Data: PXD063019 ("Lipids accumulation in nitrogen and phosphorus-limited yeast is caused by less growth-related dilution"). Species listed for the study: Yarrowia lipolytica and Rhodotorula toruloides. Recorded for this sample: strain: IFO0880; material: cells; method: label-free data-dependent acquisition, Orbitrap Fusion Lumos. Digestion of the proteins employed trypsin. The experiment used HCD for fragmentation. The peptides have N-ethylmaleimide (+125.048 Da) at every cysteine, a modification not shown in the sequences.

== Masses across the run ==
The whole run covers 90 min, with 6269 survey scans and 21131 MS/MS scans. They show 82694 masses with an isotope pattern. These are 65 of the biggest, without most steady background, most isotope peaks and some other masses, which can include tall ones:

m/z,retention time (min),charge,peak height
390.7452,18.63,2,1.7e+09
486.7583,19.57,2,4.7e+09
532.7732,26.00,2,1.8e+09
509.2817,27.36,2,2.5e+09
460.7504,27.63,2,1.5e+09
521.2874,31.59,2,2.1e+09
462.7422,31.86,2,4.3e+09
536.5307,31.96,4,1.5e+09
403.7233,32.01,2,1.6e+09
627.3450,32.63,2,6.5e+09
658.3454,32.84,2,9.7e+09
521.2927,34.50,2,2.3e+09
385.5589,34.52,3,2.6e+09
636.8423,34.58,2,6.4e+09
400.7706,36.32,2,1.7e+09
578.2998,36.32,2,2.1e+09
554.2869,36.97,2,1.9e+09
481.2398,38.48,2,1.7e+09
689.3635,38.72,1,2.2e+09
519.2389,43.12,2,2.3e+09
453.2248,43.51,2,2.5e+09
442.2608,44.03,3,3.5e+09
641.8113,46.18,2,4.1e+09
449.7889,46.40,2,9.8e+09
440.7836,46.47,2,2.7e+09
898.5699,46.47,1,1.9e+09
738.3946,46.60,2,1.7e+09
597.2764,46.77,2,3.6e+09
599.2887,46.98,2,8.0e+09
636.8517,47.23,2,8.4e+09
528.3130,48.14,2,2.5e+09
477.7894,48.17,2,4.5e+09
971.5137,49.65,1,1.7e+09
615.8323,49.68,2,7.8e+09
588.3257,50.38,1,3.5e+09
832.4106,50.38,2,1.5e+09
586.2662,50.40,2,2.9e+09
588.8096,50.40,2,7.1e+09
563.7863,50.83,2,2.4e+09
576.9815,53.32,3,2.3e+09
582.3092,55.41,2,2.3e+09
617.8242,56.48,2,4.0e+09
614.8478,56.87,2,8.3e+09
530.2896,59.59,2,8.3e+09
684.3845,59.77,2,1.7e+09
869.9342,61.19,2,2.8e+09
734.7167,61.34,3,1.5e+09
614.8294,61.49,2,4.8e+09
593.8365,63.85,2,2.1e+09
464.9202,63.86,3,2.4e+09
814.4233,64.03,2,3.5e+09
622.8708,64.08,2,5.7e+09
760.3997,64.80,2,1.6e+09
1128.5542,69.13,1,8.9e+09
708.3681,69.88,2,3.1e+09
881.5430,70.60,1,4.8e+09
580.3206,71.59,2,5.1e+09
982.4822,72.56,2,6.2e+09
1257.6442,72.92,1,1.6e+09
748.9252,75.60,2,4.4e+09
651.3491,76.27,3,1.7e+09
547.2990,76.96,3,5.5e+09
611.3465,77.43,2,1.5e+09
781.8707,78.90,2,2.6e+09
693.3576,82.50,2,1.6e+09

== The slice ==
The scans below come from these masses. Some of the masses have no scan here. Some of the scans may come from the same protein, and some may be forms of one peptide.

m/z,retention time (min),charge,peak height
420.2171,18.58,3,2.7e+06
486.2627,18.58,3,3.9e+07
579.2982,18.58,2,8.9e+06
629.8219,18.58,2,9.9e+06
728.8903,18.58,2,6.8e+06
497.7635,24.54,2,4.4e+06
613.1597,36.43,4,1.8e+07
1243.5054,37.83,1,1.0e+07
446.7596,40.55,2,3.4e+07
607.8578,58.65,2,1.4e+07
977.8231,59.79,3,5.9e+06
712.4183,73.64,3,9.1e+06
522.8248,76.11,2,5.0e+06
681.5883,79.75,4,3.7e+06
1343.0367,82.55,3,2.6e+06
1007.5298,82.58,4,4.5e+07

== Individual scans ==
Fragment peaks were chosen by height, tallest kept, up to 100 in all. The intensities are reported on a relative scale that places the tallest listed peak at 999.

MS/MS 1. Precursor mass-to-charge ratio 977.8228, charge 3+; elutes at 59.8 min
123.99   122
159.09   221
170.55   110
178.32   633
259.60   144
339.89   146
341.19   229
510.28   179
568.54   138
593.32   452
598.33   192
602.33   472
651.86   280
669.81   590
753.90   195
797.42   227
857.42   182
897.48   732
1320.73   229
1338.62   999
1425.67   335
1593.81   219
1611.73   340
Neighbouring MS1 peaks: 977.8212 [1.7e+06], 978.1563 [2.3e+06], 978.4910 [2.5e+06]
Labelled peaks:
598.33: y6
897.48: y9
1338.62: y13
669.81: y13 2+
1425.67: y14
1611.73: y15
341.19: b3
510.28: b10 2+
1320.73: b13
753.90: b14 2+
1593.81: b15
797.42: b15 2+
602.33: b12-H2O 2+
651.86: b13-H2O 2+
159.09: W immonium
Best hit: PSRPALSPVNTTVWSPNDDPTTPTGAPR
Chance of being right: 90%
Lower-ranked matches: none close

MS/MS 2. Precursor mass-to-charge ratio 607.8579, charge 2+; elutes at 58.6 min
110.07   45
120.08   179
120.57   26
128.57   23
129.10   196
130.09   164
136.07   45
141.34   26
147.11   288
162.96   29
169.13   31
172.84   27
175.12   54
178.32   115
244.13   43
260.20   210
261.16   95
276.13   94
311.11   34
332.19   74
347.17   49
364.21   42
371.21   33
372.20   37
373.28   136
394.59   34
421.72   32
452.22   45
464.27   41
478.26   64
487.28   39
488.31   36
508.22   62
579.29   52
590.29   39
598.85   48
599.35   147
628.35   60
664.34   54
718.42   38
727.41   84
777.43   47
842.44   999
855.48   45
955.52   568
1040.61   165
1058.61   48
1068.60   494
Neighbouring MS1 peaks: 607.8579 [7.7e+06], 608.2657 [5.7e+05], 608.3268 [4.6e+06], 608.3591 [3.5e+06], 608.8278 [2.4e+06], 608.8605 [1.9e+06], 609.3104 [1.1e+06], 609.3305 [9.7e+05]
Labelled peaks:
147.11: y1
260.20: y2
373.28: y3
488.31: y4
1058.61: y10
371.21: b3
628.35: b6
727.41: b7
364.21: b7 2+
842.44: b8
421.72: b8 2+
955.52: b9
478.26: b9 2+
1068.60: b10
129.10: y1-H2O
130.09: y1-NH3
1040.61: y10-H2O
598.85: p-H2O 2+
599.35: p-NH3 2+
244.13: int. SGV
Best hit: RDVISGVDLLK
Chance of being right: 99%
Lower-ranked matches: none close

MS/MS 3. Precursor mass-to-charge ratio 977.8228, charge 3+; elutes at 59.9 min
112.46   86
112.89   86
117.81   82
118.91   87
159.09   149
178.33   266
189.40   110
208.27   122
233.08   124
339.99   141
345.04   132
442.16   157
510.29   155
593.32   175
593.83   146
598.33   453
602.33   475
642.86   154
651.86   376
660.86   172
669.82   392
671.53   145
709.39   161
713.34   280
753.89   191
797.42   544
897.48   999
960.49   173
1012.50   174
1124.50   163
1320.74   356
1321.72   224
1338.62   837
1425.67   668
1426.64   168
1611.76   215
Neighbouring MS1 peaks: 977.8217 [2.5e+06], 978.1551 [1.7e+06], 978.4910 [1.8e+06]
The same precursor as scan 1 and at about the same time. Shared peaks include scan 1's b14 2+, b15 2+, y6, y9, y13, y13 2+, y14 and y15.
Labelled peaks:
598.33: y6
897.48: y9
1012.50: y10
1338.62: y13
669.82: y13 2+
1425.67: y14
713.34: y14 2+
1611.76: y15
709.39: b7
510.29: b10 2+
1320.74: b13
660.86: b13 2+
753.89: b14 2+
797.42: b15 2+
960.49: b18 2+
602.33: b12-H2O 2+
651.86: b13-H2O 2+
442.16: int. PNDD
159.09: W immonium
Best hit: PSRPALSPVNTTVWSPNDDPTTPTGAPR
Chance of being right: 90%
Lower-ranked matches: none close

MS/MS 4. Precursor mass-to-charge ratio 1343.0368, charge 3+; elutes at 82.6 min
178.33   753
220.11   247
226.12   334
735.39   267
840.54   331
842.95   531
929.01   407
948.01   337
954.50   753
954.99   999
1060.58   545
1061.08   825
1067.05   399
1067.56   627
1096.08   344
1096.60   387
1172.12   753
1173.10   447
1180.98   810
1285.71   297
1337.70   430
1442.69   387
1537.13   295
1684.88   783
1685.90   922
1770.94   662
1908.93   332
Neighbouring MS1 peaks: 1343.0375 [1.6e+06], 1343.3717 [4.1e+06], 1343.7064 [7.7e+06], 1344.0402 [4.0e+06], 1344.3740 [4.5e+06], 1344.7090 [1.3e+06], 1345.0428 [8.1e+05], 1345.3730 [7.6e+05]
Labelled peaks:
840.54: y8
1285.71: y13
1684.88: y17
842.95: y17 2+
948.01: y19 2+
1060.58: y21 2+
1096.08: y22 2+
954.50: b19 2+
1067.05: b21 2+
1172.12: b23 2+
954.99: b19 2+ iso1
1061.08: y21 2+ iso1
1067.56: b21 2+ iso1
Best hit: AESSLPGPLPHFAHPNALAPQPLPQSSASASEPSALALLR
Chance of being right: 60%
Lower-ranked matches: something unlisted, probability 40%

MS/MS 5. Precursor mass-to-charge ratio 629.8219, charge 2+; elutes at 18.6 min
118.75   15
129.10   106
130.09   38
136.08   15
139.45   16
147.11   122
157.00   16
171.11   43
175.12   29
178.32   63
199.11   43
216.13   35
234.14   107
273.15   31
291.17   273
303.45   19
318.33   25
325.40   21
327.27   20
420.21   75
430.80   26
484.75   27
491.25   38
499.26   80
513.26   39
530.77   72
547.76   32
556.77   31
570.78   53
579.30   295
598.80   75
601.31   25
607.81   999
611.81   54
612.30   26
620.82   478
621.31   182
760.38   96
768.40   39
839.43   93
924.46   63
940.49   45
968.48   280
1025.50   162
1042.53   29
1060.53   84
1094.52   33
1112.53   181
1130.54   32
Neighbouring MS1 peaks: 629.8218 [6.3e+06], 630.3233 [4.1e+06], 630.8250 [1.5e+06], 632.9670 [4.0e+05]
Labelled peaks:
147.11: y1
234.14: y2
291.17: y3
420.21: y4
491.25: y5
760.38: y8
1060.53: y11
530.77: y11 2+
579.30: y12 2+
199.11: b2
499.26: b5
768.40: b8
839.43: b9
968.48: b10
484.75: b10 2+
1025.50: b11
513.26: b11 2+
1112.53: b12
556.77: b12 2+
129.10: y1-H2O
130.09: y1-NH3
216.13: y2-H2O
273.15: y3-H2O
1042.53: y11-H2O
570.78: y12-NH3 2+
1094.52: b12-H2O
547.76: b12-H2O 2+
171.11: a2
620.82: p-H2O 2+
621.31: p-NH3 2+
Best hit: TPSGRPTAAEGSK
Chance of being right: 99%
Lower-ranked matches: none close

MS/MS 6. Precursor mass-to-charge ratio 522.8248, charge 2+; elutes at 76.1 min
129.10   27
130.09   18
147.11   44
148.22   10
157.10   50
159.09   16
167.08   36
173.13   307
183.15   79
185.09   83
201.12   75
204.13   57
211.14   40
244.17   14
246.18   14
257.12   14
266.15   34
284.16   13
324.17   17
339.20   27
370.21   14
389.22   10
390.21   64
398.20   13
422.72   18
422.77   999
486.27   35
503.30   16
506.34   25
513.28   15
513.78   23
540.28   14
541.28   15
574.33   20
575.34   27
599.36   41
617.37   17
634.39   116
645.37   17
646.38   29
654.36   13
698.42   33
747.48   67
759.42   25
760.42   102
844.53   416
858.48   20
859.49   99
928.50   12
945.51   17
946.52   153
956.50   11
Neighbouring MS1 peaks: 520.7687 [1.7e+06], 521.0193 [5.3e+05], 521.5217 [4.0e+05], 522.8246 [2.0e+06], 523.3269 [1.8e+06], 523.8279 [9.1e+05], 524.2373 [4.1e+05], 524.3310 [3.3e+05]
Labelled peaks:
147.11: y1
246.18: y2
506.34: y4
634.39: y5
747.48: y6
844.53: y7
422.77: y7 2+
201.12: b2
129.10: y1-H2O
130.09: y1-NH3
617.37: y5-NH3
173.13: a2
183.15: int. LP-CO
211.14: int. LP
339.20: int. PIQ
389.22: int. IQF
486.27: int. PIQF
599.36: int. PIQFI
698.42: int. PIQFIV
Best hit: SLPIQFIVK
Chance of being right: 95%
Lower-ranked matches: none close

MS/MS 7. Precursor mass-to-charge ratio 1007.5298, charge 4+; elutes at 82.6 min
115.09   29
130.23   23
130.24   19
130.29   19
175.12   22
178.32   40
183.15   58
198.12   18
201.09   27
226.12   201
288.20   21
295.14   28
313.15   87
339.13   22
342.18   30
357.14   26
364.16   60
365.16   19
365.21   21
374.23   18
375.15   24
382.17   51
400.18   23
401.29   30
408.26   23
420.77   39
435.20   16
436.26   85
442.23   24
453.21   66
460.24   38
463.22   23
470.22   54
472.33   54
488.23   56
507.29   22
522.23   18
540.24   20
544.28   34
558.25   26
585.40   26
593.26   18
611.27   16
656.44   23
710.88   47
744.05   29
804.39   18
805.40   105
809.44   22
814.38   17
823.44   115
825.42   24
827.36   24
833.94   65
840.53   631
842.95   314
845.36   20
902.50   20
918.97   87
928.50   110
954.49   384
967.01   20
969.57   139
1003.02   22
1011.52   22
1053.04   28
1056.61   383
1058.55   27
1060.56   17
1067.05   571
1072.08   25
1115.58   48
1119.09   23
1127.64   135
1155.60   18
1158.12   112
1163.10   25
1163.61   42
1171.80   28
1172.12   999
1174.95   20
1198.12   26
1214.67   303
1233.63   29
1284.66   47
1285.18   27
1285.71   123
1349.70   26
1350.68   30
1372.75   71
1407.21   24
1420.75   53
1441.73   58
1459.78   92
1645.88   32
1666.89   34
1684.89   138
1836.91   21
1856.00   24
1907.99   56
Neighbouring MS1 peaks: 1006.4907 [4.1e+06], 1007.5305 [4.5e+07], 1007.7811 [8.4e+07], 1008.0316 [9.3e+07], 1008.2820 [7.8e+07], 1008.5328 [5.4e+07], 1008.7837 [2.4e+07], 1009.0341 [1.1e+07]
Labelled peaks:
175.12: y1
288.20: y2
401.29: y3
472.33: y4
585.40: y5
656.44: y6
840.53: y8
420.77: y8 2+
969.57: y9
1056.61: y10
1127.64: y11
1214.67: y12
1285.71: y13
1372.75: y14
1459.78: y15
1684.89: y17
842.95: y17 2+
1060.56: y21 2+
201.09: b2
375.15: b4
488.23: b5
1233.63: b12
1441.73: b14
918.97: b18 2+
1907.99: b19
954.49: b19 2+
1003.02: b20 2+
1067.05: b21 2+
1115.58: b22 2+
744.05: b22 3+
1172.12: b23 2+
1284.66: b25 2+
1407.21: b28 2+
1666.89: y17-H2O
833.94: y17-H2O 2+
1285.18: y26-NH3 2+
357.14: b4-H2O
470.22: b5-H2O
1058.55: b21-NH3 2+
1163.10: b23-H2O 2+
1163.61: b23-NH3 2+
460.24: a5
198.12: int. PQ-CO
226.12: int. PQ
295.14: int. PQS-H2O
313.15: int. PQS
400.18: int. PQSS
436.26: int. PQPL
Best hit: AESSLPGPLPHFAHPNALAPQPLPQSSASASEPSALALLR
Chance of being right: 99%
Lower-ranked matches: none close

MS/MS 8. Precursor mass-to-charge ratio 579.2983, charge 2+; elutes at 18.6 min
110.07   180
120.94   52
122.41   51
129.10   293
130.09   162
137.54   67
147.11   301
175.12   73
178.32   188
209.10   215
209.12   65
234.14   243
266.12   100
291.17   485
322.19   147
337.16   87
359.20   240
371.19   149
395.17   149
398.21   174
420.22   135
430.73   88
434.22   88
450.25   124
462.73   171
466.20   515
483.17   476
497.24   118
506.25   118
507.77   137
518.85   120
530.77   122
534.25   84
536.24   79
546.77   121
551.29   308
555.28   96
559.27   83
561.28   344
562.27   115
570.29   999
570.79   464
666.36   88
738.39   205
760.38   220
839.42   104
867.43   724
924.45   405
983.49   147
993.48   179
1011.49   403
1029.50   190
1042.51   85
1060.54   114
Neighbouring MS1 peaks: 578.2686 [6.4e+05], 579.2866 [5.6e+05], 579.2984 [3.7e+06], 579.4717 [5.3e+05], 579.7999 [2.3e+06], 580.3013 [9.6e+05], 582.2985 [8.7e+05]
Compared with scan 5, this peptide measures about 101.05 Da lighter. The two peak together, so the shorter may have broken off the longer in the ion source. The peaks in common include that scan's y1, y2, y3, y8, y11 and y11 2+. Moved by the same mass, divided by the ion's charge: scan 5's b5 to 398.21 (b4 here), b9 to 738.39 (b8 here), b10 to 867.43 (b9 here), b10 2+ to 434.22 (b9 2+ here), b11 to 924.45 (b10 here).
Labelled peaks:
147.11: y1
234.14: y2
291.17: y3
760.38: y8
1060.54: y11
530.77: y11 2+
398.21: b4
738.39: b8
867.43: b9
434.22: b9 2+
924.45: b10
462.73: b10 2+
1011.49: b11
506.25: b11 2+
129.10: y1-H2O
130.09: y1-NH3
993.48: b11-H2O
497.24: b11-H2O 2+
983.49: a11
570.29: p-H2O 2+
570.79: p-NH3 2+
Best hit: PSGRPTAAEGSK
Chance of being right: 99%
Lower-ranked matches: none close

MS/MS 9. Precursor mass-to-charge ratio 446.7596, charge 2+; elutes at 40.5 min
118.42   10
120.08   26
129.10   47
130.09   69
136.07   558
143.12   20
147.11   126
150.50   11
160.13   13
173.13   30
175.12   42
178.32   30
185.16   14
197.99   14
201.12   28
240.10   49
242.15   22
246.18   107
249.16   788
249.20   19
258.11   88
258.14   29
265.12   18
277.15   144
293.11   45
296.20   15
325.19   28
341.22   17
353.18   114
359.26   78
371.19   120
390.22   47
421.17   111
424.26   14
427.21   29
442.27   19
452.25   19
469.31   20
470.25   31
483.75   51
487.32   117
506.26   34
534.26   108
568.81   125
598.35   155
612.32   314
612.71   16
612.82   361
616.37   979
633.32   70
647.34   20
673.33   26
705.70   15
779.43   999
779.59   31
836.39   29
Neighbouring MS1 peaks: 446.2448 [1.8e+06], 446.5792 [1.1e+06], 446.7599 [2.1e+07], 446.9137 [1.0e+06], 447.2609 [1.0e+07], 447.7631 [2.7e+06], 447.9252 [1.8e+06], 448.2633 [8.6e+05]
Labelled peaks:
147.11: y1
246.18: y2
359.26: y3
487.32: y4
616.37: y5
779.43: y6
390.22: y6 2+
277.15: b2
534.26: b4
647.34: b5
129.10: y1-H2O
130.09: y1-NH3
469.31: y4-H2O
598.35: y5-H2O
249.16: a2
506.26: a4
240.10: int. EQ-H2O
242.15: int. QL
258.11: int. EQ
265.12: int. YE-CO
293.11: int. YE
341.22: int. QLV
353.18: int. EQL-H2O
371.19: int. EQL
421.17: int. YEQ
136.07: Y immonium
Best hit: LYEQLVK
Chance of being right: 99%
Lower-ranked matches: none close

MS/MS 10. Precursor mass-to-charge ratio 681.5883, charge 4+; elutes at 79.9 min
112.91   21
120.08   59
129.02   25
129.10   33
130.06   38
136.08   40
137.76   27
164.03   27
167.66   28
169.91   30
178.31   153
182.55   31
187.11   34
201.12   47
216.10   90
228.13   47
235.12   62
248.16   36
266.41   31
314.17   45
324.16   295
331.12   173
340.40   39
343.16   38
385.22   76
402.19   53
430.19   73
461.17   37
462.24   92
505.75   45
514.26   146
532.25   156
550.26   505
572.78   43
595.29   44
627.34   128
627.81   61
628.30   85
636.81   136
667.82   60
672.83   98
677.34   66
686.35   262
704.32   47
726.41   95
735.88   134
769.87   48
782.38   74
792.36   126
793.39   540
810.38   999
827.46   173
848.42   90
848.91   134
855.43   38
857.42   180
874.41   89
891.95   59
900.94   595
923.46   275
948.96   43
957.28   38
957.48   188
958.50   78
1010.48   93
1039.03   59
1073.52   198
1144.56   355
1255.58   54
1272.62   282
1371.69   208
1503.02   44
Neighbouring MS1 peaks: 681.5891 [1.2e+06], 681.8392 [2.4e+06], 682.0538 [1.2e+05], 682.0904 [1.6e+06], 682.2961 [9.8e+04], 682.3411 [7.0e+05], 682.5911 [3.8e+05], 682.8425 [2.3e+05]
Labelled peaks:
248.16: y2
385.22: y3
514.26: y4
627.34: y5
314.17: y5 2+
726.41: y6
827.46: y7
958.50: y8
1073.52: y9
1144.56: y10
572.78: y10 2+
1272.62: y11
636.81: y11 2+
1371.69: y12
686.35: y12 2+
735.88: y13 2+
793.39: y14 2+
857.42: y15 2+
900.94: y16 2+
957.48: y17 2+
1039.03: y18 2+
235.12: b2
550.26: b5
324.16: b6 2+
810.38: b7
923.46: b8
462.24: b8 2+
1010.48: b9
505.75: b9 2+
129.10: y1-H2O
1255.58: y11-NH3
627.81: y11-H2O 2+
628.30: y11-NH3 2+
848.42: y15-H2O 2+
848.91: y15-NH3 2+
891.95: y16-H2O 2+
948.96: y17-NH3 2+
532.25: b5-H2O
792.36: b7-H2O
667.82: b12-H2O 2+
874.41: b16-H2O 2+
782.38: a7
677.34: p-NH3 4+
201.12: int. SL
216.10: int. SQ
228.13: int. VQ
331.12: int. SQD
343.16: int. QDV
430.19: int. SQDV
704.32: int. PYLSQD
136.08: Y immonium
Best hit: HPDSLPYLSQDVVQADMTVIEHTK
Chance of being right: 65%
Lower-ranked matches: HPDSLPYLSQDVVQADMTVLEHTK, probability 35%

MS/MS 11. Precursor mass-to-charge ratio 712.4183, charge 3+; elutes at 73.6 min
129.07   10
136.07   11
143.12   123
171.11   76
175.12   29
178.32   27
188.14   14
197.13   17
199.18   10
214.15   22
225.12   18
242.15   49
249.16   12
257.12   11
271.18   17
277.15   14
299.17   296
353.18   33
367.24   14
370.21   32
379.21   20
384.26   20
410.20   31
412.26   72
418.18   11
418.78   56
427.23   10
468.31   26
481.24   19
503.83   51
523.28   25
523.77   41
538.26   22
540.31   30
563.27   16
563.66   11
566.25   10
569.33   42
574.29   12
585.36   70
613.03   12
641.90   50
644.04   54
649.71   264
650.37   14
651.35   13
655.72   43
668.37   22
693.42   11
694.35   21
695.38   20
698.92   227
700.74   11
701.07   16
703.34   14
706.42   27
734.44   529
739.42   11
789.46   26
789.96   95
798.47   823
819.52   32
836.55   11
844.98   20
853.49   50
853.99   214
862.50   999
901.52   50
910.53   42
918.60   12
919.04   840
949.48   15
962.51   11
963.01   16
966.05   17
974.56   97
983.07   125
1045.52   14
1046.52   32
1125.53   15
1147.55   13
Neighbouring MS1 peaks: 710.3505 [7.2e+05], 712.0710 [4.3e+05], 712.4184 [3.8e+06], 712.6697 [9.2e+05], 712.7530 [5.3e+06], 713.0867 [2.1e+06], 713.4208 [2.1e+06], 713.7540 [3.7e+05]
Labelled peaks:
175.12: y1
836.55: y7
418.78: y7 2+
468.31: y8 2+
503.83: y9 2+
585.36: y10 2+
641.90: y11 2+
698.92: y12 2+
734.44: y13 2+
798.47: y14 2+
862.50: y15 2+
919.04: y16 2+
613.03: y16 3+
983.07: y17 2+
655.72: y17 3+
693.42: y18 3+
171.11: b2
299.17: b3
412.26: b4
540.31: b5
668.37: b6
819.52: y7-NH3
789.96: y14-NH3 2+
853.99: y15-NH3 2+
910.53: y16-NH3 2+
974.56: y17-NH3 2+
651.35: b6-NH3
143.12: a2
271.18: a3
384.26: a4
706.42: p-H2O 3+
197.13: int. VP
214.15: int. LQ-CO
242.15: int. LQ
249.16: int. LY-CO
257.12: int. QQ
277.15: int. LY
370.21: int. QLQ
427.23: int. QANL
136.07: Y immonium
Best hit: GLQLQQANLYAVPLRPVVR
Chance of being right: 99%
Lower-ranked matches: none close

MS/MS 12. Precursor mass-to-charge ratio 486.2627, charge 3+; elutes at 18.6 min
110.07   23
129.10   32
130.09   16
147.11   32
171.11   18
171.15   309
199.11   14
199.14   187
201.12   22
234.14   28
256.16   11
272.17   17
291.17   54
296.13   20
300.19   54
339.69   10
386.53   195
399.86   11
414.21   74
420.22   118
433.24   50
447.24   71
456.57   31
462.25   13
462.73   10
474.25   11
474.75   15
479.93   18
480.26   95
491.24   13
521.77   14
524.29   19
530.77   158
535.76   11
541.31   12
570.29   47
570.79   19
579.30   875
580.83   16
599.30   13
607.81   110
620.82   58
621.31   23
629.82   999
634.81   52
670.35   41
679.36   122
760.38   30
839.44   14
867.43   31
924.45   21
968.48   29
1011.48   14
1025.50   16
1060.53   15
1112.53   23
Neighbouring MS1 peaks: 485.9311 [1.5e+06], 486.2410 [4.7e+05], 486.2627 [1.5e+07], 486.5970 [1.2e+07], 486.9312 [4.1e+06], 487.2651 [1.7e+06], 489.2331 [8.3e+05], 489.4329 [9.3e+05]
Against scan 5, this peptide measures about 198.14 Da heavier. The two peak together, so the shorter may have broken off the longer in the ion source. Shared peaks include that scan's y1, y2, y3, y5, y8, y11, y11 2+ and y12 2+.
Labelled peaks:
147.11: y1
234.14: y2
291.17: y3
491.24: y5
760.38: y8
1060.53: y11
530.77: y11 2+
579.30: y12 2+
386.53: y12 3+
629.82: y13 2+
420.22: y13 3+
679.36: y14 2+
199.14: b2
300.19: b3
129.10: y1-H2O
130.09: y1-NH3
521.77: y11-H2O 2+
570.29: y12-H2O 2+
570.79: y12-NH3 2+
620.82: y13-H2O 2+
621.31: y13-NH3 2+
670.35: y14-H2O 2+
171.15: a2
480.26: p-H2O 3+
171.11: int. TP-CO
199.11: int. TP
201.12: int. VT
Best hit: VVTPSGRPTAAEGSK
Chance of being right: 99%
Lower-ranked matches: none close

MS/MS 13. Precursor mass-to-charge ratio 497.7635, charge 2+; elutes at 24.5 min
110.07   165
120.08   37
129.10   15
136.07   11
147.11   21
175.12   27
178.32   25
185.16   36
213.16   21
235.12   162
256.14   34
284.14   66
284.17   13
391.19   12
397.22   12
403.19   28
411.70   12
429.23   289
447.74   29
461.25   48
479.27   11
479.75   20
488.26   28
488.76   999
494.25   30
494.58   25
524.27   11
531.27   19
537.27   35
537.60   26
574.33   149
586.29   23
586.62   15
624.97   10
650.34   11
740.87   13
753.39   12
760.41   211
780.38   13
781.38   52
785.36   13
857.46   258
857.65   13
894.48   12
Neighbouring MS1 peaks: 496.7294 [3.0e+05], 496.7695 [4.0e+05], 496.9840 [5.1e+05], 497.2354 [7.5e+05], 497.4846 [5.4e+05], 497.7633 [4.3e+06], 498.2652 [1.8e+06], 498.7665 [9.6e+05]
Labelled peaks:
175.12: y1
461.25: y4
574.33: y5
760.41: y6
857.46: y7
429.23: y7 2+
235.12: b2
403.19: b3-H2O
488.76: p-H2O 2+
256.14: int. PW-CO
284.14: int. PW
397.22: int. PWI
110.07: H immonium
Best hit: HPWIAQSR
Chance of being right: 99%
Lower-ranked matches: none close

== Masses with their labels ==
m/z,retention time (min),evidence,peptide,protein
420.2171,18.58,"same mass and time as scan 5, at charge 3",TPSGRPTAAEGSK,"rRNA methyltransferase 2, mitochondrial (A0A061B385)"
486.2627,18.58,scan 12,VVTPSGRPTAAEGSK,"rRNA methyltransferase 2, mitochondrial (A0A061B385)"
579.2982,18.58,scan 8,PSGRPTAAEGSK,"rRNA methyltransferase 2, mitochondrial (A0A061B385)"
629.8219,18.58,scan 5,TPSGRPTAAEGSK,"rRNA methyltransferase 2, mitochondrial (A0A061B385)"
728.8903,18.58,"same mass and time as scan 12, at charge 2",VVTPSGRPTAAEGSK,"rRNA methyltransferase 2, mitochondrial (A0A061B385)"
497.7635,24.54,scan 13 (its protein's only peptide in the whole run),HPWIAQSR,dual-specificity kinase (A0A0K3C8J3) (rests on one peptide)
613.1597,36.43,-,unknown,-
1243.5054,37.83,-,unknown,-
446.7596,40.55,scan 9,LYEQLVK,RHTO0S08e03884g1_1 (A0A061B6Z3)
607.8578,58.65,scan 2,RDVISGVDLLK,RHTO0S08e03884g1_1 (A0A061B6Z3)
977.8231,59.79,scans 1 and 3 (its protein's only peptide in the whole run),PSRPALSPVNTTVWSPNDDPTTPTGAPR,AGC/Akt protein kinase (A0A0K3CF61) (rests on one peptide)
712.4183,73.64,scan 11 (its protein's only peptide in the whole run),GLQLQQANLYAVPLRPVVR,FGENESH: predicted gene_8.76 protein (A0A0K3CIQ4) (rests on one peptide)
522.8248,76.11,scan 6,SLPIQFIVK,"rRNA methyltransferase 2, mitochondrial (A0A061B385)"
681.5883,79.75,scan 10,HPDSLPYLSQDVVQADMTVIEHTK (I or L uncertain),Large ribosomal subunit protein bL21m (A0A0K3CNU6)
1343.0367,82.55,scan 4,AESSLPGPLPHFAHPNALAPQPLPQSSASASEPSALALLR (uncertain),"Large ribosomal subunit protein bL21m (A0A0K3CNU6), if the peptide is right"
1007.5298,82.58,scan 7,AESSLPGPLPHFAHPNALAPQPLPQSSASASEPSALALLR,Large ribosomal subunit protein bL21m (A0A0K3CNU6)

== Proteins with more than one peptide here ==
- Scans 2 and 9: 2 peptides of RHTO0S08e03884g1_1 (RHTO0S_08e03884g, A0A061B6Z3). These scans cover residues 174-184 and 398-404 of its 950 residues.
- Scans 5, 6, 8 and 12: 4 peptides of rRNA methyltransferase 2, mitochondrial (RHTO0S_06e09956g, A0A061B385). These scans cover residues 223-246 of its 315 residues.
- Scans 7 and 10: 2 peptides of Large ribosomal subunit protein bL21m (FGENESH: predicted gene_16.161, A0A0K3CNU6). These scans cover residues 80-119 and 222-245 of its 283 residues. Scan 4 may belong here too.